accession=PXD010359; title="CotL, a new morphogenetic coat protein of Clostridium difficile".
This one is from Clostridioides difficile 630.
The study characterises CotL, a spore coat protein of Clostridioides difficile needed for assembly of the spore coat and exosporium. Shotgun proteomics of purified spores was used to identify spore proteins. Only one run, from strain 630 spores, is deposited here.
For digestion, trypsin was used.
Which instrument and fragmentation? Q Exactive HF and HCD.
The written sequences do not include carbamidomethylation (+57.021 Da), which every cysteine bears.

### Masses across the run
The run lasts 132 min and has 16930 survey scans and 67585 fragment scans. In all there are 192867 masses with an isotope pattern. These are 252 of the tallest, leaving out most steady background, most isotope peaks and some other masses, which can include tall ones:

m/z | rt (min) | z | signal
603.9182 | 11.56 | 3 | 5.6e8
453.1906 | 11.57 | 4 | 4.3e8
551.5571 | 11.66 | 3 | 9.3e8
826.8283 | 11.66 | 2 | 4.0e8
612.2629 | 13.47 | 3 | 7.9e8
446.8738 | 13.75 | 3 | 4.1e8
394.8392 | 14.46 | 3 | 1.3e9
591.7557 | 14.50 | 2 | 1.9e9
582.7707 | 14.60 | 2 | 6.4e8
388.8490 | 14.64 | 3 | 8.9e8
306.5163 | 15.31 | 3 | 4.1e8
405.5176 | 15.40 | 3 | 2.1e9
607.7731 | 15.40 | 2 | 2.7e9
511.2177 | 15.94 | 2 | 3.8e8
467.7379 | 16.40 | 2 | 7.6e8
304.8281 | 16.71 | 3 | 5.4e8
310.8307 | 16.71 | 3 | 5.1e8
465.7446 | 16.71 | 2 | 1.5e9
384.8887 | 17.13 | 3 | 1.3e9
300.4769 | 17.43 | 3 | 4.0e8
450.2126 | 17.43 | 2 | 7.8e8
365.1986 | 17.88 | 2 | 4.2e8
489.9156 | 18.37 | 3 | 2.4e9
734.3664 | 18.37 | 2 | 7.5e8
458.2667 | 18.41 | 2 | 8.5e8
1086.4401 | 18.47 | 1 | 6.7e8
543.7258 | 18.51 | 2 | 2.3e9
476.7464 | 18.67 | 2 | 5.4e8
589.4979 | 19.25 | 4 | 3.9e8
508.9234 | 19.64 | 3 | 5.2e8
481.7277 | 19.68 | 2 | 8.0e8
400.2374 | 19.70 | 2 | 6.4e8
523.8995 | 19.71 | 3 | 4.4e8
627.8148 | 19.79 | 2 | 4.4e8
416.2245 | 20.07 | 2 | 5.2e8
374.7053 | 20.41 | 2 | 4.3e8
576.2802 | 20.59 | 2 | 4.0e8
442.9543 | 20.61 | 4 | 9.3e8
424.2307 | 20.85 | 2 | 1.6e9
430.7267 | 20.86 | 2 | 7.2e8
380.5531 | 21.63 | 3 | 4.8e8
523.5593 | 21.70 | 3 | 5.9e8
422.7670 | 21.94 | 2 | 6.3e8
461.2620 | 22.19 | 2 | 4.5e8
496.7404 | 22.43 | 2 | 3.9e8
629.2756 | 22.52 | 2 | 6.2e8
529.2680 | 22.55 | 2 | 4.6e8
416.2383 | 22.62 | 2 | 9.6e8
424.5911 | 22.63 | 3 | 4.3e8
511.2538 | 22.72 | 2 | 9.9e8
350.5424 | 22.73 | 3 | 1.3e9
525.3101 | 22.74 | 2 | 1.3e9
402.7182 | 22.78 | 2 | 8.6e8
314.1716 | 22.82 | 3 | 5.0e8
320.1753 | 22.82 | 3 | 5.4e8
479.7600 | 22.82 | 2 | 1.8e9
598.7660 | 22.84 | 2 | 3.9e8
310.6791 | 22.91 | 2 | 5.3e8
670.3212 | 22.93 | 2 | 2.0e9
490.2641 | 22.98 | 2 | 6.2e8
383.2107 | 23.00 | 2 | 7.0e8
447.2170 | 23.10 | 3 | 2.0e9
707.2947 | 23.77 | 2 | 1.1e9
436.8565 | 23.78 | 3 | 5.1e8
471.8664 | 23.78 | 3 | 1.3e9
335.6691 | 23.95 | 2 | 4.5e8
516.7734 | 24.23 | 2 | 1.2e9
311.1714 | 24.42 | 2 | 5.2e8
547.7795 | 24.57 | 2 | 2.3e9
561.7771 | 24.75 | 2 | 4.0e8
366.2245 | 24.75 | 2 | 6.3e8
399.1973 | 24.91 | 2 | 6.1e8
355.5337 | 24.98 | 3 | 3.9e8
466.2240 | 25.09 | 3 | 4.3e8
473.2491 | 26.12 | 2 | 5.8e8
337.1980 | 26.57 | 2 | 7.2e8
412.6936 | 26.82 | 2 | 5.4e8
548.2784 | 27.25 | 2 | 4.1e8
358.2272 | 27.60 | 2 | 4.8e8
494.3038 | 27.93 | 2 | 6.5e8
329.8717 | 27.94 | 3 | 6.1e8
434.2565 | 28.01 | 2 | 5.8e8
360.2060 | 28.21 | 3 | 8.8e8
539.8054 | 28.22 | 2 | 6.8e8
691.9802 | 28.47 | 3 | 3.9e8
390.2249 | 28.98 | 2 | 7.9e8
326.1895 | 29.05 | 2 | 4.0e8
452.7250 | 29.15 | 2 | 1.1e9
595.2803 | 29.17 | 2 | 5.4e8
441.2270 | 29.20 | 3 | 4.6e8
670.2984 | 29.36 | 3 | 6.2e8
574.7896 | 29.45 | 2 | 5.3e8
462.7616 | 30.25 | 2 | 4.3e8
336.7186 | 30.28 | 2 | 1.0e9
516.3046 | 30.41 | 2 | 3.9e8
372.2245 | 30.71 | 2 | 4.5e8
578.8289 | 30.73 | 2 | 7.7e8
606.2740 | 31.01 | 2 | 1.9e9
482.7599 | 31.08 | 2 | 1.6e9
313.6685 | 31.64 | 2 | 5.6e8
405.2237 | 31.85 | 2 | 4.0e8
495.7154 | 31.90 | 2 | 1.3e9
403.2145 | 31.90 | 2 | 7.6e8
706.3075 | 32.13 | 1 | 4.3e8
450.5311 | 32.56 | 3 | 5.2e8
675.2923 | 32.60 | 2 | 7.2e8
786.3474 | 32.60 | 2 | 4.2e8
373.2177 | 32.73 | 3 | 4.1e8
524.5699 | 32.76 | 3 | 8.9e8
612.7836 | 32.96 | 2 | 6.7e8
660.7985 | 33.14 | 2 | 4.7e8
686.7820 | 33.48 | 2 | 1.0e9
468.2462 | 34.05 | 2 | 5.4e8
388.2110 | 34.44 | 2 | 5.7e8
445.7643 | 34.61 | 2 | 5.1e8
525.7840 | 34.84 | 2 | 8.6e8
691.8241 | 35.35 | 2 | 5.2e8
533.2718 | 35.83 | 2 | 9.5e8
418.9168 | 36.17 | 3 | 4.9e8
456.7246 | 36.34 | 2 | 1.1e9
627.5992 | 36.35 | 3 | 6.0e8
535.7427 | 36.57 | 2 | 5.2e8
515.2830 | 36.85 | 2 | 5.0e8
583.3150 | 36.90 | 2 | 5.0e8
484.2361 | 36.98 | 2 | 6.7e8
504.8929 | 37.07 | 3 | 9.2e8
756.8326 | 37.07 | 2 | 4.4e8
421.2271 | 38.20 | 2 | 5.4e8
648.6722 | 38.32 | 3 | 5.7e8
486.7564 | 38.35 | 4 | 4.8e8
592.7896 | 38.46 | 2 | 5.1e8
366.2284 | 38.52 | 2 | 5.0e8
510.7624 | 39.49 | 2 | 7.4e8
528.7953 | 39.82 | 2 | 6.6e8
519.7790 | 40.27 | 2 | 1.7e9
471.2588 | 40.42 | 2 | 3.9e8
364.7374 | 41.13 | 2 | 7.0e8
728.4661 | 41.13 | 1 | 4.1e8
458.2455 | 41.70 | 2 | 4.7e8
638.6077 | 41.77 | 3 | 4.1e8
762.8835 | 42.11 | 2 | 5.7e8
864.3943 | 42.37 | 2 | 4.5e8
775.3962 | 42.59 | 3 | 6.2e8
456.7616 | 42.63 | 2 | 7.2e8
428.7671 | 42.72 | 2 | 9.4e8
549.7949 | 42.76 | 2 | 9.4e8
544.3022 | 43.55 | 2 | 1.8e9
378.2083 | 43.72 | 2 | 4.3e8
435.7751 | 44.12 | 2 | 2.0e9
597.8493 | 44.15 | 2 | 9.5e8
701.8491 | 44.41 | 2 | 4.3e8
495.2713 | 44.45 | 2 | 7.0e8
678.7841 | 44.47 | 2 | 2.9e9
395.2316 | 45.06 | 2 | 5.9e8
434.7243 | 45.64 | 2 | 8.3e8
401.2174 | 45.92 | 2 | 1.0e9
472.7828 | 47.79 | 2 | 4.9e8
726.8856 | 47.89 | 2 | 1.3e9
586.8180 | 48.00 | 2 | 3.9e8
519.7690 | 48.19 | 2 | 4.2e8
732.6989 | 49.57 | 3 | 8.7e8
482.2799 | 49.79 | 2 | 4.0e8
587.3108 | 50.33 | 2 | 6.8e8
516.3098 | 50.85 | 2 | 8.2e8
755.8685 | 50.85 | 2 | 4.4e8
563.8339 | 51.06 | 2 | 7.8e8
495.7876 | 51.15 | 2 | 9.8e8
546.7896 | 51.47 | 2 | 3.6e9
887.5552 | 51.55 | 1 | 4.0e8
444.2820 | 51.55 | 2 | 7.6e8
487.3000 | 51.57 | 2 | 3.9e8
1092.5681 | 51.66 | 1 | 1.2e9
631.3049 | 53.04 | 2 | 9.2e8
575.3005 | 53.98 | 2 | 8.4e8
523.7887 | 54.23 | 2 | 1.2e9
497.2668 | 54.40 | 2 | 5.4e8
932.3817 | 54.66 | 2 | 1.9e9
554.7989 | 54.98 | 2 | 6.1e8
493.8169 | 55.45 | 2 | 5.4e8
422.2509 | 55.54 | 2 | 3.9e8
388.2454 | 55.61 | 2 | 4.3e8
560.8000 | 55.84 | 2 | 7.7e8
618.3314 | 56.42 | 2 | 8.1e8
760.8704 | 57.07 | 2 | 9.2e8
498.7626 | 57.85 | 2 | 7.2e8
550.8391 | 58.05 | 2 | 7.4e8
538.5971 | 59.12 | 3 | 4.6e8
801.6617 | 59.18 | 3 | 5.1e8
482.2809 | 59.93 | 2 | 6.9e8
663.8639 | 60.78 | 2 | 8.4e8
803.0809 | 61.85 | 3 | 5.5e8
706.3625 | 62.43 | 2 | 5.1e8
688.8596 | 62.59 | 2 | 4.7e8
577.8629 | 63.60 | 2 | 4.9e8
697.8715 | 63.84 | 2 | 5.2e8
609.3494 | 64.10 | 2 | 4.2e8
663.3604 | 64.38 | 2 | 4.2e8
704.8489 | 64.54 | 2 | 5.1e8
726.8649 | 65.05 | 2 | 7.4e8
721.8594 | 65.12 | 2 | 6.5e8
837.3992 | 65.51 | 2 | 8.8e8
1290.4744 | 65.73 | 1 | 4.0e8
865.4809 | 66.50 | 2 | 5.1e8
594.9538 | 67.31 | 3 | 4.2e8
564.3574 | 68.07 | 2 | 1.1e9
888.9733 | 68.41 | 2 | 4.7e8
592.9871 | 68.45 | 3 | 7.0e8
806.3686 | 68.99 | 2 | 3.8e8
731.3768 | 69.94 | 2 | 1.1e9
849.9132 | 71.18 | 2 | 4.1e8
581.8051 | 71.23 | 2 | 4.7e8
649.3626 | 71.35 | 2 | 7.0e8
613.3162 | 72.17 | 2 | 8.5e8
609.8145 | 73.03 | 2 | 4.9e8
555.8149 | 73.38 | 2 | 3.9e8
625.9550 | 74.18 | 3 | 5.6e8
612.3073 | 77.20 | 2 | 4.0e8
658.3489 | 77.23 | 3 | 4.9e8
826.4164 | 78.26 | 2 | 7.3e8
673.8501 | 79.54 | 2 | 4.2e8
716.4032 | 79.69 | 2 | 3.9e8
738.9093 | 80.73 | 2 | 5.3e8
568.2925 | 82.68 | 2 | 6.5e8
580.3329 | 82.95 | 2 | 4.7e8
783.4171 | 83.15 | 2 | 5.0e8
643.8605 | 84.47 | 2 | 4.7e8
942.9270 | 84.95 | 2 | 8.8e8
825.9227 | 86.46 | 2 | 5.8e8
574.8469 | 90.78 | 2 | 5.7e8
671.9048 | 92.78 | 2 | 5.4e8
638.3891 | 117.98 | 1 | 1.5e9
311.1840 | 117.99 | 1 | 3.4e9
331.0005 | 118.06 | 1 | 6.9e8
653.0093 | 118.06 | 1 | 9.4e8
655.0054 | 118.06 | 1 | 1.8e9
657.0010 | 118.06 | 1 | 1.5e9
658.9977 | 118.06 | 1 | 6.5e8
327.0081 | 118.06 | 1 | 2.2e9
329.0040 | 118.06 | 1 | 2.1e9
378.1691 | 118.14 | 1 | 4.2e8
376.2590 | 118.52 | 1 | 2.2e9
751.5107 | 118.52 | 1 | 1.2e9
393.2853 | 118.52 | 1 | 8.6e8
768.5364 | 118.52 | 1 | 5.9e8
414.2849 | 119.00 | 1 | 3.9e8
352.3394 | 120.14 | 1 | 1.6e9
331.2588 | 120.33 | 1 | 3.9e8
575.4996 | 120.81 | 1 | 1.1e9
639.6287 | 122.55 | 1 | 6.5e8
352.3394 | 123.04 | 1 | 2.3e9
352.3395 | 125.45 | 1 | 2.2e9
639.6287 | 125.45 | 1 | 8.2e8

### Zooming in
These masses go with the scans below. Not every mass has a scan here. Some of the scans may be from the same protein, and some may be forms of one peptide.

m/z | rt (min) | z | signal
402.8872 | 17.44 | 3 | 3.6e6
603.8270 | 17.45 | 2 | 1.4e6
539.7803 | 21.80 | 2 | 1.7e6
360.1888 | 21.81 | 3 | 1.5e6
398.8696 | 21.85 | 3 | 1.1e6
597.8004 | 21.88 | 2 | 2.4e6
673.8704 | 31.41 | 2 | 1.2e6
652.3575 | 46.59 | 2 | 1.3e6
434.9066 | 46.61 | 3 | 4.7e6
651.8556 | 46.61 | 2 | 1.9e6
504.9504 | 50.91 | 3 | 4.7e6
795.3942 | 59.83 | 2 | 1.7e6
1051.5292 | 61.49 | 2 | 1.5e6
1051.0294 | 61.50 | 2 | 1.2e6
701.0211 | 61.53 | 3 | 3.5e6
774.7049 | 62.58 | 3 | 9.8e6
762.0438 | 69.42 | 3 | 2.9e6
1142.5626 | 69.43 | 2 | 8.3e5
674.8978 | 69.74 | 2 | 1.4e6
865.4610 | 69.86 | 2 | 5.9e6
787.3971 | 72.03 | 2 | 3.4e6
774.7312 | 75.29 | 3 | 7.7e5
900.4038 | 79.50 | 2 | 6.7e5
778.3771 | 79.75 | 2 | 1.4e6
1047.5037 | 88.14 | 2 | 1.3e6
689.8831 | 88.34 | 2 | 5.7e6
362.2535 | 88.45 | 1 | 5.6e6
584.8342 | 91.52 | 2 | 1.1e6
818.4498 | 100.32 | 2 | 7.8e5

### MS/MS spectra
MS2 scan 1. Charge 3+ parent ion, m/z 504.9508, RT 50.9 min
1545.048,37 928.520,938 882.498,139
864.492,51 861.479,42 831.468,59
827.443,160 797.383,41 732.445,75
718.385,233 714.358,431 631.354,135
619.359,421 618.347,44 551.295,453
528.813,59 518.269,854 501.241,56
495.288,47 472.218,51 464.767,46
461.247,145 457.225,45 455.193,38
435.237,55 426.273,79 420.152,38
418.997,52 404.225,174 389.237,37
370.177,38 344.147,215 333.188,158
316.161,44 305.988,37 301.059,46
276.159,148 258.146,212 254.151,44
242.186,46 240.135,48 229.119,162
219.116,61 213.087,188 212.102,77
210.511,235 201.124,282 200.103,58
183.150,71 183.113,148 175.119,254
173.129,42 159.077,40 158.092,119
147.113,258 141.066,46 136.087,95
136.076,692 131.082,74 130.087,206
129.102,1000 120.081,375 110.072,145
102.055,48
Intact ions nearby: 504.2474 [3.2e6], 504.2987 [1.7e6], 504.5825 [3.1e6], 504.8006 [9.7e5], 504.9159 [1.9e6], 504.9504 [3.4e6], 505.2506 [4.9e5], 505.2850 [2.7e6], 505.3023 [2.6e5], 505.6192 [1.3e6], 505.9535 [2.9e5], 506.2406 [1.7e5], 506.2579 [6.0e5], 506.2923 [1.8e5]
First choice: LDDIKPISIGQASR
ID confidence: 0.99
Alternative assignments: none
From: tRNA uridine 5-carboxymethylaminomethyl modification enzyme MnmG (mnmG, Q181S8)
Assignments: 175.12 [y(1)+], 333.19 [y(3)+], 461.25 [y(4)+], 518.27 [y(5)+], 631.35 [y(6)+], 718.39 [y(7)+], 831.47 [y(8)+], 928.52 [y(9)+], 464.77 [y(9)++], 528.81 [y(10)++], 229.12 [b(2)+], 344.15 [b(3)+], 457.23 [b(4)+], 882.50 [b(8)+], 158.09 [y(1)-NH3+], 316.16 [y(3)-NH3+], 501.24 [y(5)-NH3+], 864.49 [b(8)-H2O+], 201.12 [a(2)+], 240.14 [internal-SIG-H2O], 258.15 [internal-SIG], 426.27 [internal-KPIS]
Likely interfering peptide: GTAQNPDIYFQTR (3+, m/z 504.25): 159.08 [b(2)+], 404.23 [y(3)+], 472.22 [b(5)+], 551.30 [y(4)+], 714.36 [y(5)+], 797.38 [b(8)+], 827.44 [y(6)+]

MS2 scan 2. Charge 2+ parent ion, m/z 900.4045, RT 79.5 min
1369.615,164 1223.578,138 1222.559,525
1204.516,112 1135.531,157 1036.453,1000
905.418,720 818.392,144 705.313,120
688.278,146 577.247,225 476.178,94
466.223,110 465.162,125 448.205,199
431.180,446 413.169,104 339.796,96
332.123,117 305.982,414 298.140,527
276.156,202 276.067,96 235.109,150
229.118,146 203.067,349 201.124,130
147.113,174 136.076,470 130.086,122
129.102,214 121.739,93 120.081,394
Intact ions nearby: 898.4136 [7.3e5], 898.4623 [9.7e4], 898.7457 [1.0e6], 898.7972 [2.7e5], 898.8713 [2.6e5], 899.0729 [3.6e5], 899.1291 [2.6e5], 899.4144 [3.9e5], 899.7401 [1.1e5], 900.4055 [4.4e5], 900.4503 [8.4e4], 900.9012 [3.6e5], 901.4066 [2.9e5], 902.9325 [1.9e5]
First choice: DSIDFSVMSLQEGDEK
ID confidence: 0.99
Alternative assignments: none
From: tRNA uridine 5-carboxymethylaminomethyl modification enzyme MnmG (mnmG, Q181S8)
Assignments: 147.11 [y(1)+], 276.16 [y(2)+], 448.21 [y(4)+], 577.25 [y(5)+], 705.31 [y(6)+], 818.39 [y(7)+], 905.42 [y(8)+], 1036.45 [y(9)+], 1135.53 [y(10)+], 1222.56 [y(11)+], 1369.62 [y(12)+], 203.07 [b(2)+], 431.18 [b(4)+], 1223.58 [b(11)+], 129.10 [y(1)-H2O+], 130.09 [y(1)-NH3+], 688.28 [y(6)-NH3+], 298.14 [b(3)-H2O+], 413.17 [b(4)-H2O+], 201.12 [internal-SI], 229.12 [internal-ID], 235.11 [internal-FS], 120.08 [imm(F)]

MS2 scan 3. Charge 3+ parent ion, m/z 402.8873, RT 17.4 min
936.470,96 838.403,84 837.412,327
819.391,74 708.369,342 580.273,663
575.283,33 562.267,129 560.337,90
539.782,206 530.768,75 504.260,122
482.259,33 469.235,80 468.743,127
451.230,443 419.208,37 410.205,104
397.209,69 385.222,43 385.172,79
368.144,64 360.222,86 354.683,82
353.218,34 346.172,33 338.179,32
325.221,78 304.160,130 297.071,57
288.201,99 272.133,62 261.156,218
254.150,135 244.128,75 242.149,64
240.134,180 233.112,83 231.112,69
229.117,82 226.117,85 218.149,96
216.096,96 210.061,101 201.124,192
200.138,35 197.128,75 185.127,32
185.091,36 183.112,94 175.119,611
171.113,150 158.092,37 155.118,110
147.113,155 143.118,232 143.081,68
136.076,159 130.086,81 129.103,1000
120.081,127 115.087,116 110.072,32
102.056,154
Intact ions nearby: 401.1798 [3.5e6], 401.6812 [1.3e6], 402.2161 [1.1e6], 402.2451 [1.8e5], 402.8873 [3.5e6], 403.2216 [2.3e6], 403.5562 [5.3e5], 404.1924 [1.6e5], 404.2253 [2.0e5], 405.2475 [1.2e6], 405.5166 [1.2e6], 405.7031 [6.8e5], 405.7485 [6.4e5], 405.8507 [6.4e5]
First choice: KAAVEKEFER
ID confidence: 0.99
Alternative assignments: none
From: tRNA uridine 5-carboxymethylaminomethyl modification enzyme MnmG (mnmG, Q181S8)
Assignments: 175.12 [y(1)+], 304.16 [y(2)+], 451.23 [y(3)+], 226.12 [y(3)++], 580.27 [y(4)+], 708.37 [y(5)+], 354.68 [y(5)++], 837.41 [y(6)+], 419.21 [y(6)++], 936.47 [y(7)+], 468.74 [y(7)++], 504.26 [y(8)++], 539.78 [y(9)++], 200.14 [b(2)+], 158.09 [y(1)-NH3+], 562.27 [y(4)-H2O+], 346.17 [y(5)-NH3++], 819.39 [y(6)-H2O+], 410.21 [y(6)-H2O++], 530.77 [y(9)-H2O++], 183.11 [b(2)-NH3+], 254.15 [b(3)-NH3+], 353.22 [b(4)-NH3+], 482.26 [b(5)-NH3+], 397.21 [prec-NH3+++], 115.09 [internal-AA-CO], 143.08 [internal-AA], 143.12 [internal-AV-CO], 171.11 [internal-AV], 201.12 [internal-VE-CO], 229.12 [internal-VE], 242.15 [internal-AAV], 102.06 [imm(E)], 120.08 [imm(F)]

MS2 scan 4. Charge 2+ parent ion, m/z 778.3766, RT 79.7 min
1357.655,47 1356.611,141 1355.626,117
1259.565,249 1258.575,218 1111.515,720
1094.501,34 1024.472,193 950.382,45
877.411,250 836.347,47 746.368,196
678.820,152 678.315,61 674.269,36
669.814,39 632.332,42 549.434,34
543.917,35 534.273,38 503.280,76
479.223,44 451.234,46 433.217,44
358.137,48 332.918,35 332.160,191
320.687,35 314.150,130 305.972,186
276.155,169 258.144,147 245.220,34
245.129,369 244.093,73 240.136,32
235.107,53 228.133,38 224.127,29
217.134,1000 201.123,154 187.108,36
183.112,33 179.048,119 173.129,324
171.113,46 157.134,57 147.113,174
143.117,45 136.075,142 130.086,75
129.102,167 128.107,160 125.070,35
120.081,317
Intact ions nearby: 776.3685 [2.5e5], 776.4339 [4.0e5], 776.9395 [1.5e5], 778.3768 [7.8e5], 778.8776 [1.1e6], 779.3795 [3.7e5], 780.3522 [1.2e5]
First choice: VTPFSFMNENIEK
ID confidence: 0.99
Alternative assignments: none
From: tRNA uridine 5-carboxymethylaminomethyl modification enzyme MnmG (mnmG, Q181S8)
Assignments: 147.11 [y(1)+], 276.16 [y(2)+], 503.28 [y(4)+], 632.33 [y(5)+], 746.37 [y(6)+], 877.41 [y(7)+], 1024.47 [y(8)+], 1111.52 [y(9)+], 1258.58 [y(10)+], 1355.63 [y(11)+], 678.32 [y(11)++], 201.12 [b(2)+], 129.10 [y(1)-H2O+], 130.09 [y(1)-NH3+], 258.14 [y(2)-H2O+], 1094.50 [y(9)-NH3+], 669.81 [y(11)-NH3++], 183.11 [b(2)-H2O+], 173.13 [a(2)+], 217.13 [internal-PF-CO], 228.13 [internal-NI], 235.11 [internal-FS], 244.09 [internal-NE], 245.13 [internal-PF], 314.15 [internal-PFS-H2O], 332.16 [internal-PFS], 358.14 [internal-NEN], 120.08 [imm(F)]

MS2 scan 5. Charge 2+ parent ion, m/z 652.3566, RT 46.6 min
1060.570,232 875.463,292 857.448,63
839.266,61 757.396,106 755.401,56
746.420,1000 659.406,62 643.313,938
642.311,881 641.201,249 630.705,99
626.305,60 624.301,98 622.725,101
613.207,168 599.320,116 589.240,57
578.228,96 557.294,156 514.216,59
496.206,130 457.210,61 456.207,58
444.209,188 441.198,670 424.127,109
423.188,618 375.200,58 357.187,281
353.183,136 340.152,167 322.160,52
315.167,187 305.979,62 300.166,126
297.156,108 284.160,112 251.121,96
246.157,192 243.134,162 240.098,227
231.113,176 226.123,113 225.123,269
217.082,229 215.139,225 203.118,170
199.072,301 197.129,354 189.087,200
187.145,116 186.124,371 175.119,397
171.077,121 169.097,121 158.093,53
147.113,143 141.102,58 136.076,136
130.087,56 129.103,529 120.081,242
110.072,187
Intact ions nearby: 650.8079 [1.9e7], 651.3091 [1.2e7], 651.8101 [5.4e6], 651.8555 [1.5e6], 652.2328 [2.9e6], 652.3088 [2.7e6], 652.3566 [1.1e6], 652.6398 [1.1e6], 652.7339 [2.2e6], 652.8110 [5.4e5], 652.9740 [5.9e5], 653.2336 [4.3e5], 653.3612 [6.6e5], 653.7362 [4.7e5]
First choice: IEGKEPFVLDR selected as M+1
ID confidence: 0.65
Alternative assignments: none
From: tRNA uridine 5-carboxymethylaminomethyl modification enzyme MnmG (mnmG, Q181S8), if the peptide is right
Assignments: 175.12 [y(1)+], 746.42 [y(6)+], 875.46 [y(7)+], 1060.57 [y(9)+], 243.13 [b(2)+], 557.29 [b(5)+], 158.09 [y(1)-NH3+], 857.45 [y(7)-H2O+], 225.12 [b(2)-H2O+], 215.14 [a(2)+], 297.16 [internal-EGK-H2O], 315.17 [internal-EGK], 444.21 [internal-EGKE], 120.08 [imm(F)]

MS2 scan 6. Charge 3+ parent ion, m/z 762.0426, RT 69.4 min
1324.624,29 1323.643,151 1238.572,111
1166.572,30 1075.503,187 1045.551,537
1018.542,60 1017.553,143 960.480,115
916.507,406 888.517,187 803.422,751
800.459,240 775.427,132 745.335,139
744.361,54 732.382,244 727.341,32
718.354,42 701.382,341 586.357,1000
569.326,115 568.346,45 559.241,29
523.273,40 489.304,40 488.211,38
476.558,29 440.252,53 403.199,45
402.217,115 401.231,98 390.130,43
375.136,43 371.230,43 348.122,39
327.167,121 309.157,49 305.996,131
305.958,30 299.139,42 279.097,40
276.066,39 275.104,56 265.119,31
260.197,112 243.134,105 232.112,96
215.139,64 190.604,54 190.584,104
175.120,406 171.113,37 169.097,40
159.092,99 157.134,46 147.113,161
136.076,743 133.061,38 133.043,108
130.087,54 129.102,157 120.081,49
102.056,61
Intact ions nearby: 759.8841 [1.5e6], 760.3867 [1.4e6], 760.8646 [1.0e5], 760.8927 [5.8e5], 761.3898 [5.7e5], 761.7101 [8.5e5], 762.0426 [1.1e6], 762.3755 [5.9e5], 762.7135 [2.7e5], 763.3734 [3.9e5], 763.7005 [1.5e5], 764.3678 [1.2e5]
First choice: IMRPAYAIEYDCVDPTQLK selected as M+1
ID confidence: 0.99
Alternative assignments: none
From: tRNA uridine 5-carboxymethylaminomethyl modification enzyme MnmG (mnmG, Q181S8)
Assignments: 147.11 [y(1)+], 260.20 [y(2)+], 489.30 [y(4)+], 586.36 [y(5)+], 701.38 [y(6)+], 800.46 [y(7)+], 960.48 [y(8)+], 1075.50 [y(9)+], 1238.57 [y(10)+], 401.23 [b(3)+], 569.33 [b(5)+], 732.38 [b(6)+], 803.42 [b(7)+], 402.22 [b(7)++], 916.51 [b(8)+], 1045.55 [b(9)+], 523.27 [b(9)++], 1323.64 [b(11)+], 129.10 [y(1)-H2O+], 130.09 [y(1)-NH3+], 371.23 [y(3)-NH3+], 568.35 [y(5)-H2O+], 775.43 [a(7)+], 888.52 [a(8)+], 1017.55 [a(9)+], 169.10 [internal-PA], 215.14 [internal-IE-CO], 243.13 [internal-IE], 276.07 [internal-DC], 279.10 [internal-YD], 309.16 [internal-PTQ-H2O], 327.17 [internal-PTQ], 375.14 [internal-DCV], 403.20 [internal-PAYA], 440.25 [internal-PTQL], 102.06 [imm(E)], 133.04 [imm(C(cam))], 136.08 [imm(Y)]

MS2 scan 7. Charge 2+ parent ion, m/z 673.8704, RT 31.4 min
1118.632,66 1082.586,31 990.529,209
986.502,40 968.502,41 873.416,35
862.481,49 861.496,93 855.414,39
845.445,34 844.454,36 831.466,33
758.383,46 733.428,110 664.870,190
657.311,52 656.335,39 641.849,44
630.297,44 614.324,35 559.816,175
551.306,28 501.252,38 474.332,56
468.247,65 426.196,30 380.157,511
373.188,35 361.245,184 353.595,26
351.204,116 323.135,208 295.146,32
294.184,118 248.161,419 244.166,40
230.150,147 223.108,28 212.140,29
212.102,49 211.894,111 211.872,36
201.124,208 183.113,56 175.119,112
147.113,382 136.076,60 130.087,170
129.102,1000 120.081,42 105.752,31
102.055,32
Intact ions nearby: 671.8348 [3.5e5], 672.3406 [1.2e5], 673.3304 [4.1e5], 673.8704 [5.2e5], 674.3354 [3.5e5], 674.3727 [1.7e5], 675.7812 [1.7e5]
First choice: EVKEQCVIITK
ID confidence: 0.99
Alternative assignments: none
From: tRNA uridine 5-carboxymethylaminomethyl modification enzyme MnmG (mnmG, Q181S8)
Assignments: 147.11 [y(1)+], 248.16 [y(2)+], 361.25 [y(3)+], 474.33 [y(4)+], 733.43 [y(6)+], 861.50 [y(7)+], 990.53 [y(8)+], 1118.63 [y(9)+], 559.82 [y(9)++], 614.32 [b(5)+], 873.42 [b(7)+], 986.50 [b(8)+], 129.10 [y(1)-H2O+], 130.09 [y(1)-NH3+], 230.15 [y(2)-H2O+], 844.45 [y(7)-NH3+], 551.31 [y(9)-NH3++], 468.25 [b(4)-H2O+], 855.41 [b(7)-H2O+], 968.50 [b(8)-H2O+], 102.06 [a(1)+], 201.12 [a(2)+], 664.87 [prec-H2O++], 373.19 [internal-CVI], 501.25 [internal-QCVI]

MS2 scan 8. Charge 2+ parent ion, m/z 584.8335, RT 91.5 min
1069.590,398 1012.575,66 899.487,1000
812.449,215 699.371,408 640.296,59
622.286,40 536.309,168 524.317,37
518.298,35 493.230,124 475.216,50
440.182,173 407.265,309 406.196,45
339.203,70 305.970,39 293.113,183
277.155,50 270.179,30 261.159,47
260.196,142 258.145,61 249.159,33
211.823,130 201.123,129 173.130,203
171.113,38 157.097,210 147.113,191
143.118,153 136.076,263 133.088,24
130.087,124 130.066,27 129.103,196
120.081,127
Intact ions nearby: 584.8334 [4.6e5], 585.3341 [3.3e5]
First choice: VGISLYEFLK
ID confidence: 0.99
Alternative assignments: none
From: tRNA uridine 5-carboxymethylaminomethyl modification enzyme MnmG (mnmG, Q181S8)
Assignments: 147.11 [y(1)+], 260.20 [y(2)+], 407.27 [y(3)+], 536.31 [y(4)+], 699.37 [y(5)+], 812.45 [y(6)+], 899.49 [y(7)+], 1012.58 [y(8)+], 1069.59 [y(9)+], 157.10 [b(2)+], 270.18 [b(3)+], 130.09 [y(1)-NH3+], 518.30 [y(4)-H2O+], 339.20 [b(4)-H2O+], 129.10 [a(2)+], 143.12 [internal-GI-CO], 171.11 [internal-GI], 173.13 [internal-IS-CO], 201.12 [internal-IS], 249.16 [internal-LY-CO], 258.15 [internal-GIS], 261.16 [internal-FL], 277.16 [internal-LY], 293.11 [internal-YE], 406.20 [internal-LYE], 440.18 [internal-YEF], 493.23 [internal-SLYE], 120.08 [imm(F)], 136.08 [imm(Y)]

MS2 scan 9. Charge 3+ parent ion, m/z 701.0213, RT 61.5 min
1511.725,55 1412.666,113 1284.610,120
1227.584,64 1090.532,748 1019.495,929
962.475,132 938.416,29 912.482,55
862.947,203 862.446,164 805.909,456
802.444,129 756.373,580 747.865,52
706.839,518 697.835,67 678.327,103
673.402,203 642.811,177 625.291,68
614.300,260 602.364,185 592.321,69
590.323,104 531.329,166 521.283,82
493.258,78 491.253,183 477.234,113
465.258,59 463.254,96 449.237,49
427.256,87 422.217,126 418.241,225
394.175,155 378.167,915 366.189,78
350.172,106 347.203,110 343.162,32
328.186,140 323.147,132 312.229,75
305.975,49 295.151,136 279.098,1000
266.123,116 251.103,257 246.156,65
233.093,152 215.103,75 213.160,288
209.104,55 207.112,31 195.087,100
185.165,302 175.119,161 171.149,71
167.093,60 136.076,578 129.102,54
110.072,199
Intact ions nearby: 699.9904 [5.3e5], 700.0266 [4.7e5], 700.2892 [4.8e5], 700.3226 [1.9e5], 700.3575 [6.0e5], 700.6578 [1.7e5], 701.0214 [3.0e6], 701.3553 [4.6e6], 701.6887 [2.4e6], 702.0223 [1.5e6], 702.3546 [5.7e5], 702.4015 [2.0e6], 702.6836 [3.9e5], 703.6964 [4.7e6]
First choice: YDVIVVGAGHAGCEAALATAR
ID confidence: 0.99
Alternative assignments: none
From: tRNA uridine 5-carboxymethylaminomethyl modification enzyme MnmG (mnmG, Q181S8)
Assignments: 175.12 [y(1)+], 246.16 [y(2)+], 347.20 [y(3)+], 418.24 [y(4)+], 531.33 [y(5)+], 602.36 [y(6)+], 673.40 [y(7)+], 802.44 [y(8)+], 962.48 [y(9)+], 1019.50 [y(10)+], 1090.53 [y(11)+], 1227.58 [y(12)+], 614.30 [y(12)++], 1284.61 [y(13)+], 642.81 [y(13)++], 678.33 [y(14)++], 1412.67 [y(15)+], 706.84 [y(15)++], 1511.73 [y(16)+], 756.37 [y(16)++], 805.91 [y(17)++], 862.45 [y(18)++], 279.10 [b(2)+], 378.17 [b(3)+], 491.25 [b(4)+], 590.32 [b(5)+], 697.84 [y(15)-H2O++], 747.87 [y(16)-NH3++], 251.10 [a(2)+], 350.17 [a(3)+], 463.25 [a(4)+], 167.09 [internal-GH-CO], 185.17 [internal-VI-CO], 195.09 [internal-GH], 209.10 [internal-HA], 213.16 [internal-VI], 215.10 [internal-DV], 266.12 [internal-AGH], 312.23 [internal-VIV], 323.15 [internal-GAGH], 328.19 [internal-DVI], 427.26 [internal-DVIV], 110.07 [imm(H)], 136.08 [imm(Y)], 862.95 [y(18)++ isotope]

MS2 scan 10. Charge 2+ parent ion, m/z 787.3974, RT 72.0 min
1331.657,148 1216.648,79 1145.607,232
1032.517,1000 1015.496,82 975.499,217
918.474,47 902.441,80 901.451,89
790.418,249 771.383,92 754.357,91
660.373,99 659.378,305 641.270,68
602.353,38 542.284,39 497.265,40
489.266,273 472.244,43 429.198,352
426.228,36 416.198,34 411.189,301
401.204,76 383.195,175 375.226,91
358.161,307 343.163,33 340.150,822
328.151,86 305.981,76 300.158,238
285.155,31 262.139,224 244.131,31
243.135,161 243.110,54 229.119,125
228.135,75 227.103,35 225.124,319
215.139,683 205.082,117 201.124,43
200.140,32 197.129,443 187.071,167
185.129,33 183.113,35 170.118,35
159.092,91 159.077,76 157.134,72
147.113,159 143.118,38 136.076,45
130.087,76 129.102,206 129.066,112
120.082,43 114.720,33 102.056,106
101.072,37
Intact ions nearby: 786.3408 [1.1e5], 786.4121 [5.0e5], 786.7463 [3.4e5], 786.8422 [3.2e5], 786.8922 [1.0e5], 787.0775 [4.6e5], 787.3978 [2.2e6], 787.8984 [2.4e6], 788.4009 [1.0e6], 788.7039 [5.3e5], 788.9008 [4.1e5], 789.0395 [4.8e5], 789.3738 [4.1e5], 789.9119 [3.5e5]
First choice: EIDALGGQMGLNIDK
ID confidence: 0.99
Alternative assignments: none
From: tRNA uridine 5-carboxymethylaminomethyl modification enzyme MnmG (mnmG, Q181S8)
Assignments: 147.11 [y(1)+], 262.14 [y(2)+], 375.23 [y(3)+], 489.27 [y(4)+], 602.35 [y(5)+], 659.38 [y(6)+], 790.42 [y(7)+], 918.47 [y(8)+], 975.50 [y(9)+], 1032.52 [y(10)+], 1145.61 [y(11)+], 1216.65 [y(12)+], 1331.66 [y(13)+], 243.14 [b(2)+], 358.16 [b(3)+], 429.20 [b(4)+], 542.28 [b(5)+], 129.10 [y(1)-H2O+], 130.09 [y(1)-NH3+], 244.13 [y(2)-H2O+], 472.24 [y(4)-NH3+], 901.45 [y(8)-NH3+], 1015.50 [y(10)-NH3+], 225.12 [b(2)-H2O+], 340.15 [b(3)-H2O+], 411.19 [b(4)-H2O+], 102.06 [a(1)+], 215.14 [a(2)+], 401.20 [a(4)+], 157.13 [internal-AL-CO], 159.08 [internal-DA-CO], 185.13 [internal-AL], 187.07 [internal-DA], 200.14 [internal-LN-CO], 201.12 [internal-ID-CO], 228.14 [internal-LN], 229.12 [internal-ID], 243.11 [internal-GGQ], 285.16 [internal-GLN], 300.16 [internal-IDA], 343.16 [internal-NID], 416.20 [internal-MGLN], 101.07 [imm(Q)]

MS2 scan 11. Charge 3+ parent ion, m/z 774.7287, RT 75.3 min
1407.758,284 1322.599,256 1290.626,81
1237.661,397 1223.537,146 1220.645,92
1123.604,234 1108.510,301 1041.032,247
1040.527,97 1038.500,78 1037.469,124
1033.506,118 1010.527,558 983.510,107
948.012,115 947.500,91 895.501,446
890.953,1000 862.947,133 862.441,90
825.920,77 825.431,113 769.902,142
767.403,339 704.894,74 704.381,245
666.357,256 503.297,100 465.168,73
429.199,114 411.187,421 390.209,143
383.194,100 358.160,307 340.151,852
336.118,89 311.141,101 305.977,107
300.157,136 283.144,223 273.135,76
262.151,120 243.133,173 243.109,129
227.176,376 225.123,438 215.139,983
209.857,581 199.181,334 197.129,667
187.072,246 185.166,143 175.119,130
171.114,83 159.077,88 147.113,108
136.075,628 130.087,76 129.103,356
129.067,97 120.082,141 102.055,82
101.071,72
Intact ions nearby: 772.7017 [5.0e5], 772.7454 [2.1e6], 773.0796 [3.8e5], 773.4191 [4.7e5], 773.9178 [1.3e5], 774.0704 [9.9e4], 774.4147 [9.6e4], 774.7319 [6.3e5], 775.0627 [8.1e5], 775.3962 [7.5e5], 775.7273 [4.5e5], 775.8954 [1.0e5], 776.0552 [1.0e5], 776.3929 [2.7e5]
Compared with scan 10, the neutral mass is about 748.38 Da heavier. The peaks in common include that scan's b(2)+, b(3)+ and b(4)+. Moved by the same mass: that scan's y(1)+ to 895.50 (y(7)+ here), y(2)+ to 1010.53 (y(8)+ here), y(3)+ to 1123.60 (y(9)+ here), y(4)+ to 1237.66 (y(10)+ here), y(6)+ to 1407.76 (y(12)+ here).
First choice: EIDALGGQMGLNIDKTYIQSR
ID confidence: 0.99
Alternative assignments: none
From: tRNA uridine 5-carboxymethylaminomethyl modification enzyme MnmG (mnmG, Q181S8)
Assignments: 175.12 [y(1)+], 262.15 [y(2)+], 390.21 [y(3)+], 503.30 [y(4)+], 666.36 [y(5)+], 767.40 [y(6)+], 895.50 [y(7)+], 1010.53 [y(8)+], 1123.60 [y(9)+], 1237.66 [y(10)+], 1407.76 [y(12)+], 704.38 [y(12)++], 769.90 [y(13)++], 862.44 [y(15)++], 890.95 [y(16)++], 947.50 [y(17)++], 1040.53 [y(19)++], 243.13 [b(2)+], 358.16 [b(3)+], 429.20 [b(4)+], 225.12 [b(2)-H2O+], 340.15 [b(3)-H2O+], 411.19 [b(4)-H2O+], 102.06 [a(1)+], 215.14 [a(2)+], 159.08 [internal-DA-CO], 171.11 [internal-LG], 187.07 [internal-DA], 243.11 [internal-GGQ], 300.16 [internal-IDA], 101.07 [imm(Q)], 136.08 [imm(Y)], 862.95 [y(15)++ isotope]

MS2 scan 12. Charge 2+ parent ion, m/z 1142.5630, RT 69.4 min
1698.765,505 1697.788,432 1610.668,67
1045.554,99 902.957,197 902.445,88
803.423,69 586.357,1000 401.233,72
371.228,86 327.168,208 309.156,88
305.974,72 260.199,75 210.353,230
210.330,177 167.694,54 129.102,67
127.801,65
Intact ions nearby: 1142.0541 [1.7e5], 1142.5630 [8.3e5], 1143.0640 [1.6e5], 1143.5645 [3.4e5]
First choice: IMRPAYAIEYDCVDPTQLK selected as M+1
ID confidence: 0.90
Alternative assignments: none
From: tRNA uridine 5-carboxymethylaminomethyl modification enzyme MnmG (mnmG, Q181S8)
Assignments: 260.20 [y(2)+], 586.36 [y(5)+], 401.23 [b(3)+], 803.42 [b(7)+], 1045.55 [b(9)+], 1697.79 [b(14)+], 129.10 [y(1)-H2O+], 371.23 [y(3)-NH3+], 309.16 [internal-PTQ-H2O], 327.17 [internal-PTQ]

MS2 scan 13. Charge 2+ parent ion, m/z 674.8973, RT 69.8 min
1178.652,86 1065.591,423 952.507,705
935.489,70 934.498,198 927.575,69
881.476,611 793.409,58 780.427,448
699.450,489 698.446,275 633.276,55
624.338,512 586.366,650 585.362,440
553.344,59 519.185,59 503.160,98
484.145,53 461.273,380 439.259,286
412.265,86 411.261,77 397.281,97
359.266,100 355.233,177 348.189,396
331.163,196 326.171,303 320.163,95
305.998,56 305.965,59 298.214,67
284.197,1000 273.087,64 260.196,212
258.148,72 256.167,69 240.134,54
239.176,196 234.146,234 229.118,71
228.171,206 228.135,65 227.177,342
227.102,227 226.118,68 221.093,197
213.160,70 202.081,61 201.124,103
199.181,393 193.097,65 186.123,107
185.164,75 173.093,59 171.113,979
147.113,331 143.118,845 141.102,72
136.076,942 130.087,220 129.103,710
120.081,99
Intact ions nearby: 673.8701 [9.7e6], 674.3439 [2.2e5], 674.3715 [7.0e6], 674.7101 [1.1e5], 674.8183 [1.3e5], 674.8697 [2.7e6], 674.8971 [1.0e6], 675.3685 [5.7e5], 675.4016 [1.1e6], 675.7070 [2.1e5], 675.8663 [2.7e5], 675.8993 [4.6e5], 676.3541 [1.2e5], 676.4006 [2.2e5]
First choice: AVILATGVYLNSK
ID confidence: 0.99
Alternative assignments: none
From: tRNA uridine 5-carboxymethylaminomethyl modification enzyme MnmG (mnmG, Q181S8)
Assignments: 147.11 [y(1)+], 234.15 [y(2)+], 348.19 [y(3)+], 461.27 [y(4)+], 624.34 [y(5)+], 780.43 [y(7)+], 881.48 [y(8)+], 952.51 [y(9)+], 1065.59 [y(10)+], 171.11 [b(2)+], 284.20 [b(3)+], 397.28 [b(4)+], 129.10 [y(1)-H2O+], 130.09 [y(1)-NH3+], 331.16 [y(3)-NH3+], 934.50 [y(9)-H2O+], 935.49 [y(9)-NH3+], 143.12 [a(2)+], 173.09 [internal-AT], 185.16 [internal-VI-CO], 199.18 [internal-IL-CO], 202.08 [internal-NS], 213.16 [internal-VI], 227.18 [internal-IL], 228.14 [internal-LN], 240.13 [internal-TGV-H2O], 258.15 [internal-TGV], 298.21 [internal-ILA], 320.16 [internal-GVY], 136.08 [imm(Y)]

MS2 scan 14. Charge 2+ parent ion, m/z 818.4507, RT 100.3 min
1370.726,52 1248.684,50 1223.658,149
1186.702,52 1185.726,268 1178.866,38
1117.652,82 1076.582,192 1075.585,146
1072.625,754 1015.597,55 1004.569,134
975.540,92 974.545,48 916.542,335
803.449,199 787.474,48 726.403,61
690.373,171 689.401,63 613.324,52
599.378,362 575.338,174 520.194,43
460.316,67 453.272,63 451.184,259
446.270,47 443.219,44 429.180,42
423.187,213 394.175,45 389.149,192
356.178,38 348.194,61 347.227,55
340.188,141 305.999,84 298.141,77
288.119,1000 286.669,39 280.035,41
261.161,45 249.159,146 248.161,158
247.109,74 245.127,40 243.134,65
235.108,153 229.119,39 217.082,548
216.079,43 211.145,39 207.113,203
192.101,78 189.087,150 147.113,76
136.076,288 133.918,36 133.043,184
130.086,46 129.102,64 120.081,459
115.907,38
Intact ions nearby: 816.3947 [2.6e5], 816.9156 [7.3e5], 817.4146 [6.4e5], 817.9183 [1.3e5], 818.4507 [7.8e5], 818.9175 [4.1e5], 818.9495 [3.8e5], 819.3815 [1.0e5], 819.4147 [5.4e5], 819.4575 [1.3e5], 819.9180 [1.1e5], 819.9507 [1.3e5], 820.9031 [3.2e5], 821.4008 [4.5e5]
First choice: SEAYIGVLLDDLVTK
ID confidence: 0.90
Alternative assignments: none
From: tRNA uridine 5-carboxymethylaminomethyl modification enzyme MnmG (mnmG, Q181S8)
Assignments: 147.11 [y(1)+], 248.16 [y(2)+], 347.23 [y(3)+], 460.32 [y(4)+], 575.34 [y(5)+], 690.37 [y(6)+], 803.45 [y(7)+], 916.54 [y(8)+], 1015.60 [y(9)+], 1072.63 [y(10)+], 1185.73 [y(11)+], 217.08 [b(2)+], 288.12 [b(3)+], 451.18 [b(4)+], 129.10 [y(1)-H2O+], 130.09 [y(1)-NH3+], 1370.73 [b(13)-H2O+], 189.09 [a(2)+], 423.19 [a(4)+], 207.11 [internal-AY-CO], 235.11 [internal-AY], 348.19 [internal-AYI], 136.08 [imm(Y)]
Likely interfering peptide: DLCMIEYIPELIK (2+, m/z 818.92): 229.12 [b(2)+], 389.15 [b(3)+], 520.19 [b(4)+], 599.38 [y(5)+], 1004.57 [y(8)+], 1117.65 [y(9)+], 1248.68 [y(10)+]

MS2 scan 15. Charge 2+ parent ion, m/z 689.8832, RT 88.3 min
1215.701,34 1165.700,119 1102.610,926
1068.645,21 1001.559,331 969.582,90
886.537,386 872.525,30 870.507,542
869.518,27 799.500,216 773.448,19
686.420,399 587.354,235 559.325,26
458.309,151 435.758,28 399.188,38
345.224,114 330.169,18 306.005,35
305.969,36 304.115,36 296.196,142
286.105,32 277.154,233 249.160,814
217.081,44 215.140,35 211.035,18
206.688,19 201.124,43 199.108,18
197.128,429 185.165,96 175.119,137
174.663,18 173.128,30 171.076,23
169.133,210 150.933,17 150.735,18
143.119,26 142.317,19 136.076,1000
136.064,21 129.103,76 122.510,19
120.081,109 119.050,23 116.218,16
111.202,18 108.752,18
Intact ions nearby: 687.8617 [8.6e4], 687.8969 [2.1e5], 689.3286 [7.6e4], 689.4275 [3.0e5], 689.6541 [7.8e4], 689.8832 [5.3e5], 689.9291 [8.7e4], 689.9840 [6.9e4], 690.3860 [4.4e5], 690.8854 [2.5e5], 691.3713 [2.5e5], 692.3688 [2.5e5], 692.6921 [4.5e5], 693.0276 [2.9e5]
First choice: YLTDSLVELGLR
ID confidence: 0.99
Alternative assignments: none
From: tRNA uridine 5-carboxymethylaminomethyl modification enzyme MnmG (mnmG, Q181S8)
Assignments: 175.12 [y(1)+], 345.22 [y(3)+], 458.31 [y(4)+], 587.35 [y(5)+], 686.42 [y(6)+], 799.50 [y(7)+], 886.54 [y(8)+], 1001.56 [y(9)+], 1102.61 [y(10)+], 1215.70 [y(11)+], 277.15 [b(2)+], 869.52 [y(8)-NH3+], 249.16 [a(2)+], 173.13 [internal-SL-CO], 197.13 [internal-LT-H2O], 201.12 [internal-SL], 215.14 [internal-LT], 217.08 [internal-TD], 286.11 [internal-TDS-H2O], 304.12 [internal-TDS], 330.17 [internal-LTD], 136.08 [imm(Y)]

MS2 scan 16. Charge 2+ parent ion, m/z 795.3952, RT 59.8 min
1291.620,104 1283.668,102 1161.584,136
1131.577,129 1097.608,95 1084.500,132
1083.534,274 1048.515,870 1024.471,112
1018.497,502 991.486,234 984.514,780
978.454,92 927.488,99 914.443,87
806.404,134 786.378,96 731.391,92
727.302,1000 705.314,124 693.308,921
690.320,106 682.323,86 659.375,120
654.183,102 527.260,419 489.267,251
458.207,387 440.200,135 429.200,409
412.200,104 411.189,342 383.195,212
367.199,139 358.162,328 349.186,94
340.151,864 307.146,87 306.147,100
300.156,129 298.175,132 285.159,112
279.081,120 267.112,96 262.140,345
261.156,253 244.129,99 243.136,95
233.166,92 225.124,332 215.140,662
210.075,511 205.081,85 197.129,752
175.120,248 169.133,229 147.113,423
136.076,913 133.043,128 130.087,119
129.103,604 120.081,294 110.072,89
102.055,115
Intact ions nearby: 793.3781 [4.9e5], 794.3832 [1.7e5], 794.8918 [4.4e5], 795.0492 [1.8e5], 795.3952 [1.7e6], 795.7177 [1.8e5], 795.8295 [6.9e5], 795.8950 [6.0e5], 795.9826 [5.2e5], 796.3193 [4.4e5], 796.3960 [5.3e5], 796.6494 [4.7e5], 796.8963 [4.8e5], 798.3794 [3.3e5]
Against scan 10, this peptide measures about 16.00 Da heavier. Recurring here: that scan's b(2)+, b(3)+, b(4)+, y(1)+, y(2)+, y(4)+ and y(6)+. Moved by the same mass: scan 10's y(7)+ to 806.40, y(9)+ to 991.49, y(10)+ to 1048.52, y(11)+ to 1161.58.
First choice: EIDALGGQM[+15.9949]GLNIDK
ID confidence: 0.99
Alternative assignments: none
From: tRNA uridine 5-carboxymethylaminomethyl modification enzyme MnmG (mnmG, Q181S8)
Assignments: 147.11 [y(1)+], 262.14 [y(2)+], 489.27 [y(4)+], 659.38 [y(6)+], 806.40 [y(7)+], 991.49 [y(9)+], 1048.52 [y(10)+], 1161.58 [y(11)+], 243.14 [b(2)+], 358.16 [b(3)+], 429.20 [b(4)+], 129.10 [y(1)-H2O+], 130.09 [y(1)-NH3+], 244.13 [y(2)-H2O+], 927.49 [y(9)-CH4SO+], 984.51 [y(10)-CH4SO+], 1283.67 [y(13)-CH4SO+], 225.12 [b(2)-H2O+], 340.15 [b(3)-H2O+], 411.19 [b(4)-H2O+], 1084.50 [b(11)-NH3+], 102.06 [a(1)+], 215.14 [a(2)+], 285.16 [internal-GLN], 300.16 [internal-IDA]

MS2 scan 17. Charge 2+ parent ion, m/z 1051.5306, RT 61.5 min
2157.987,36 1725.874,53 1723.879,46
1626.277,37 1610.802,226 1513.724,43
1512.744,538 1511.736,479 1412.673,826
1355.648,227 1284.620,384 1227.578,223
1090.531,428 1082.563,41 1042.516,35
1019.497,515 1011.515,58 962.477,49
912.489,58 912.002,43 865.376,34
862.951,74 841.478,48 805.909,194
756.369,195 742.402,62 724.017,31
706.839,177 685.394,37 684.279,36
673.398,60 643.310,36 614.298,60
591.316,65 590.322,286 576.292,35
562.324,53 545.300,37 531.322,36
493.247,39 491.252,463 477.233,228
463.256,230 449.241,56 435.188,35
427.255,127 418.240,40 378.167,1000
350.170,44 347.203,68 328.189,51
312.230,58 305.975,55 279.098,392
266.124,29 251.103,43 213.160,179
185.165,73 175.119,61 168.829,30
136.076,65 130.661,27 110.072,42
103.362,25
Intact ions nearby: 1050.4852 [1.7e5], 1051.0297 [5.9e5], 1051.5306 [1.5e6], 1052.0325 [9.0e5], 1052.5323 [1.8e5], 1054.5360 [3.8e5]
First choice: YDVIVVGAGHAGCEAALATAR selected as M+1
ID confidence: 0.99
Alternative assignments: none
From: tRNA uridine 5-carboxymethylaminomethyl modification enzyme MnmG (mnmG, Q181S8)
Assignments: 175.12 [y(1)+], 347.20 [y(3)+], 418.24 [y(4)+], 531.32 [y(5)+], 673.40 [y(7)+], 962.48 [y(9)+], 1019.50 [y(10)+], 1090.53 [y(11)+], 1227.58 [y(12)+], 614.30 [y(12)++], 1284.62 [y(13)+], 1355.65 [y(14)+], 1412.67 [y(15)+], 706.84 [y(15)++], 1511.74 [y(16)+], 756.37 [y(16)++], 1610.80 [y(17)+], 805.91 [y(17)++], 1723.88 [y(18)+], 279.10 [b(2)+], 378.17 [b(3)+], 491.25 [b(4)+], 590.32 [b(5)+], 1011.52 [b(10)+], 1082.56 [b(11)+], 251.10 [a(2)+], 350.17 [a(3)+], 463.26 [a(4)+], 562.32 [a(5)+], 1042.52 [prec-NH3++], 185.17 [internal-VI-CO], 213.16 [internal-VI], 266.12 [internal-AGH], 312.23 [internal-VIV], 328.19 [internal-DVI], 427.26 [internal-DVIV], 110.07 [imm(H)], 136.08 [imm(Y)], 1512.74 [y(16)+ isotope]

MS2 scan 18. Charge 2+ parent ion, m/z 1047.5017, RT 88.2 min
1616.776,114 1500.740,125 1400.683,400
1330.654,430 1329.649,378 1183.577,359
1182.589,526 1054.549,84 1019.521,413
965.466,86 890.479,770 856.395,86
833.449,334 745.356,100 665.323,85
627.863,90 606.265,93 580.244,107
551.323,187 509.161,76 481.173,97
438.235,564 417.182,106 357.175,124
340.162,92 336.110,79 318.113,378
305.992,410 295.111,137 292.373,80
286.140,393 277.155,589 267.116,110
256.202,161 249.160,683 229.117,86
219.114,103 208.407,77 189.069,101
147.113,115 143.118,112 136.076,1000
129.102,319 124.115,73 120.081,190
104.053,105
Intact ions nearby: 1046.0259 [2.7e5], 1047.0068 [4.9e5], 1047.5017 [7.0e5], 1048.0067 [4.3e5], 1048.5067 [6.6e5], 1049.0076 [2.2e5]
First choice: IYMGEVAFYEGPNALGYAK selected as M+1
ID confidence: 0.99
Alternative assignments: none
From: tRNA uridine 5-carboxymethylaminomethyl modification enzyme MnmG (mnmG, Q181S8)
Assignments: 147.11 [y(1)+], 438.24 [y(4)+], 551.32 [y(5)+], 833.45 [y(8)+], 890.48 [y(9)+], 1019.52 [y(10)+], 1182.59 [y(11)+], 1329.65 [y(12)+], 665.32 [y(12)++], 1400.68 [y(13)+], 277.16 [b(2)+], 129.10 [y(1)-H2O+], 249.16 [a(2)+], 189.07 [internal-MG], 219.11 [internal-AF], 229.12 [internal-EV], 267.12 [internal-YM-CO], 286.14 [internal-GEV], 295.11 [internal-YM], 318.11 [internal-MGE], 340.16 [internal-GPNA], 357.18 [internal-GEVA], 417.18 [internal-MGEV], 481.17 [internal-YMGE], 104.05 [imm(M)], 120.08 [imm(F)], 136.08 [imm(Y)], 1330.65 [y(12)+ isotope]

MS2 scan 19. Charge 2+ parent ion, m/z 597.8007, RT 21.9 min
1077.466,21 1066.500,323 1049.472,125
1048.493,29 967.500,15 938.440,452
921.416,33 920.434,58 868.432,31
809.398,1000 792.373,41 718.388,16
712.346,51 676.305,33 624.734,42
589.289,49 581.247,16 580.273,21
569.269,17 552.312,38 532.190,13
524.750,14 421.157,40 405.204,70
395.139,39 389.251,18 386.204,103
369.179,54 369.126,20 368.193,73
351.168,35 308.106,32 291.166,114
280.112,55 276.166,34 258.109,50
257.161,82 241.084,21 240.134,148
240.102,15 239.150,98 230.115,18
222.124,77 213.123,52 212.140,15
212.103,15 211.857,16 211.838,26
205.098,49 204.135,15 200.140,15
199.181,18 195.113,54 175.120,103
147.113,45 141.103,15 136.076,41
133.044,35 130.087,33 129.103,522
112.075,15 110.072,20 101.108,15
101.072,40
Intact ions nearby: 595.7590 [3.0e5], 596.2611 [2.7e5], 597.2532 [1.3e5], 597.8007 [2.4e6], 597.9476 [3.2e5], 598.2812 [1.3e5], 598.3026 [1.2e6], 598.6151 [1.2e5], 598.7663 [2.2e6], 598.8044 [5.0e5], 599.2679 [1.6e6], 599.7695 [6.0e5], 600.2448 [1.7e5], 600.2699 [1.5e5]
First choice: KQEPCYLTR
ID confidence: 0.99
Alternative assignments: none
From: tRNA uridine 5-carboxymethylaminomethyl modification enzyme MnmG (mnmG, Q181S8)
Assignments: 175.12 [y(1)+], 276.17 [y(2)+], 389.25 [y(3)+], 552.31 [y(4)+], 712.35 [y(5)+], 809.40 [y(6)+], 405.20 [y(6)++], 938.44 [y(7)+], 1066.50 [y(8)+], 257.16 [b(2)+], 386.20 [b(3)+], 792.37 [y(6)-NH3+], 920.43 [y(7)-H2O+], 921.42 [y(7)-NH3+], 1048.49 [y(8)-H2O+], 1049.47 [y(8)-NH3+], 524.75 [y(8)-H2O++], 239.15 [b(2)-H2O+], 240.13 [b(2)-NH3+], 368.19 [b(3)-H2O+], 369.18 [b(3)-NH3+], 101.11 [a(1)+], 589.29 [prec-NH3++], 230.12 [internal-QE-CO], 258.11 [internal-QE], 421.16 [internal-PCY], 101.07 [imm(Q)], 133.04 [imm(C(cam))], 136.08 [imm(Y)]

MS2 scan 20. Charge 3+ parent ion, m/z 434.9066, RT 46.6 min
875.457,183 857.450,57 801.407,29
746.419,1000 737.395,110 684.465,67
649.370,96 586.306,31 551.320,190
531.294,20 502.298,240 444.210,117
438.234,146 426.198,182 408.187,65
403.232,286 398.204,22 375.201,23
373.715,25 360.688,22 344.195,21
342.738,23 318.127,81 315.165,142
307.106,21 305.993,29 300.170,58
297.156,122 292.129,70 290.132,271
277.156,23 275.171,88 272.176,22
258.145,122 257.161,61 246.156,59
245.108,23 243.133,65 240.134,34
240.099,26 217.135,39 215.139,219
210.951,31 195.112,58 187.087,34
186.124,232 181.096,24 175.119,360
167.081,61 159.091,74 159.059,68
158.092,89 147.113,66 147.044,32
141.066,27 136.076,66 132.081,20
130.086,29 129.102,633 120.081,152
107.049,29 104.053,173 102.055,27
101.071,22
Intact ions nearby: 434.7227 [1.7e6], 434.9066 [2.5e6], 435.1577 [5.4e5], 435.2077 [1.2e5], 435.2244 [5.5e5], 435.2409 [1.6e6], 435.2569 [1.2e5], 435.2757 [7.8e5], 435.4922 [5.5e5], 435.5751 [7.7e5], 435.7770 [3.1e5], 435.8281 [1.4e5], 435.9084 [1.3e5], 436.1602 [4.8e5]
First choice: IEGKEPFVLDR
ID confidence: 0.99
Alternative assignments: none
From: tRNA uridine 5-carboxymethylaminomethyl modification enzyme MnmG (mnmG, Q181S8)
Assignments: 175.12 [y(1)+], 403.23 [y(3)+], 502.30 [y(4)+], 649.37 [y(5)+], 746.42 [y(6)+], 373.72 [y(6)++], 875.46 [y(7)+], 438.23 [y(7)++], 243.13 [b(2)+], 801.41 [b(7)+], 158.09 [y(1)-NH3+], 857.45 [y(7)-H2O+], 586.31 [y(10)-H2O++], 215.14 [a(2)+], 186.12 [internal-GK], 240.13 [internal-KE-H2O], 258.15 [internal-KE], 297.16 [internal-EGK-H2O], 315.17 [internal-EGK], 344.20 [internal-PFV], 444.21 [internal-EGKE], 102.06 [imm(E)], 120.08 [imm(F)]

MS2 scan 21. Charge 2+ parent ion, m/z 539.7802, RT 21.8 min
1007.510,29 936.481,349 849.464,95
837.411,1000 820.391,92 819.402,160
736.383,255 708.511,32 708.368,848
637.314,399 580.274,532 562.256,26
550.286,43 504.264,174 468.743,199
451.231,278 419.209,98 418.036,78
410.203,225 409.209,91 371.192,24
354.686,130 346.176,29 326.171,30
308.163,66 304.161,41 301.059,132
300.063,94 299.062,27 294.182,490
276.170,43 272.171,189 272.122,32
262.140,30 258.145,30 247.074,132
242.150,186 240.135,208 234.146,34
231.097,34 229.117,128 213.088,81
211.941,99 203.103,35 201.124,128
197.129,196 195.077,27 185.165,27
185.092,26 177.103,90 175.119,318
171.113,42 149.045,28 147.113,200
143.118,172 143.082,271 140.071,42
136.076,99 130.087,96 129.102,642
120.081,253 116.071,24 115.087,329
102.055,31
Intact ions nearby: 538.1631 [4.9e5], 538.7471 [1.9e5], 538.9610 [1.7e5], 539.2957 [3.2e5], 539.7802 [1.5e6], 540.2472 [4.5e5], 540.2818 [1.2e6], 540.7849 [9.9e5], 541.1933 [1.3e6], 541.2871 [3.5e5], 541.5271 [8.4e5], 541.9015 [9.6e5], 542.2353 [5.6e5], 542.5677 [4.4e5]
Compared with scan 3, the neutral mass is about 128.09 Da lighter. Shared peaks include that scan's y(4)+, y(5)+, y(5)++, y(6)+, y(6)++, y(7)+, y(7)++ and y(8)++.
First choice: AAVEKEFER
ID confidence: 0.99
Alternative assignments: none
From: tRNA uridine 5-carboxymethylaminomethyl modification enzyme MnmG (mnmG, Q181S8)
Assignments: 175.12 [y(1)+], 304.16 [y(2)+], 451.23 [y(3)+], 580.27 [y(4)+], 708.37 [y(5)+], 354.69 [y(5)++], 837.41 [y(6)+], 419.21 [y(6)++], 936.48 [y(7)+], 468.74 [y(7)++], 1007.51 [y(8)+], 504.26 [y(8)++], 143.08 [b(2)+], 242.15 [b(3)+], 371.19 [b(4)+], 562.26 [y(4)-H2O+], 346.18 [y(5)-NH3++], 819.40 [y(6)-H2O+], 820.39 [y(6)-NH3+], 410.20 [y(6)-H2O++], 115.09 [a(2)+], 143.12 [internal-AV-CO], 171.11 [internal-AV], 201.12 [internal-VE-CO], 229.12 [internal-VE], 240.14 [internal-EK-H2O], 258.15 [internal-EK], 102.06 [imm(E)], 120.08 [imm(F)]

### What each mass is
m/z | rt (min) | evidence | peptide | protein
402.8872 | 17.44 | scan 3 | KAAVEKEFER | mnmG
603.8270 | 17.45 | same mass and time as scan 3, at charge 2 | KAAVEKEFER | mnmG
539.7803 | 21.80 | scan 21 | AAVEKEFER | mnmG
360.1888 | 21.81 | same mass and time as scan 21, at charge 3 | AAVEKEFER | mnmG
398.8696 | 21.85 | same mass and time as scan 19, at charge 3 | KQEPCYLTR | mnmG
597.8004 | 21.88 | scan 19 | KQEPCYLTR | mnmG
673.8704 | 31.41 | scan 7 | EVKEQCVIITK | mnmG
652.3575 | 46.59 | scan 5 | IEGKEPFVLDR selected as M+1 (uncertain) | mnmG, if the peptide is right
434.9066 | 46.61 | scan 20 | IEGKEPFVLDR | mnmG
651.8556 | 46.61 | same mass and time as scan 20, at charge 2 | IEGKEPFVLDR | mnmG
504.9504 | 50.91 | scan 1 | LDDIKPISIGQASR | mnmG
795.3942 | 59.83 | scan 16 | EIDALGGQM[+15.9949]GLNIDK | mnmG
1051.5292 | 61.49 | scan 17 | YDVIVVGAGHAGCEAALATAR selected as M+1 | mnmG
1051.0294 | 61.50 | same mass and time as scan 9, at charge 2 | YDVIVVGAGHAGCEAALATAR | mnmG
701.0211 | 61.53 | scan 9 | YDVIVVGAGHAGCEAALATAR | mnmG
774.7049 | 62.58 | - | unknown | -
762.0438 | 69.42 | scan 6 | IMRPAYAIEYDCVDPTQLK selected as M+1 | mnmG
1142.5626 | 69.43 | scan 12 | IMRPAYAIEYDCVDPTQLK selected as M+1 | mnmG
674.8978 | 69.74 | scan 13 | AVILATGVYLNSK | mnmG
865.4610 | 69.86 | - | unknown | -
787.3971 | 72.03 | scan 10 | EIDALGGQMGLNIDK | mnmG
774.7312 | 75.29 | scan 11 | EIDALGGQMGLNIDKTYIQSR | mnmG
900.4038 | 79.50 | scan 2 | DSIDFSVMSLQEGDEK | mnmG
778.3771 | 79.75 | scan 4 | VTPFSFMNENIEK | mnmG
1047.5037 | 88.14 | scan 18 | IYMGEVAFYEGPNALGYAK selected as M+1 | mnmG
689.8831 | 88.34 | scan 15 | YLTDSLVELGLR | mnmG
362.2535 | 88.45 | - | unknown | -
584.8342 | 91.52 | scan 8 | VGISLYEFLK | mnmG
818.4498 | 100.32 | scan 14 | SEAYIGVLLDDLVTK | mnmG

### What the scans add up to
- Scans 1, 2, 3, 4, 6, 7, 8, 9, 10, 11, 12, 13, 14, 15, 16, 17, 18, 19, 20 and 21: 17 peptides of tRNA uridine 5-carboxymethylaminomethyl modification enzyme MnmG (mnmG, Q181S8). These scans cover residues 9-29, 64-84, 152-195, 210-247, 337-355, 396-421, 471-480, 505-514, 537-547 and 590-603 of its 631 residues. Scan 5 may belong here too.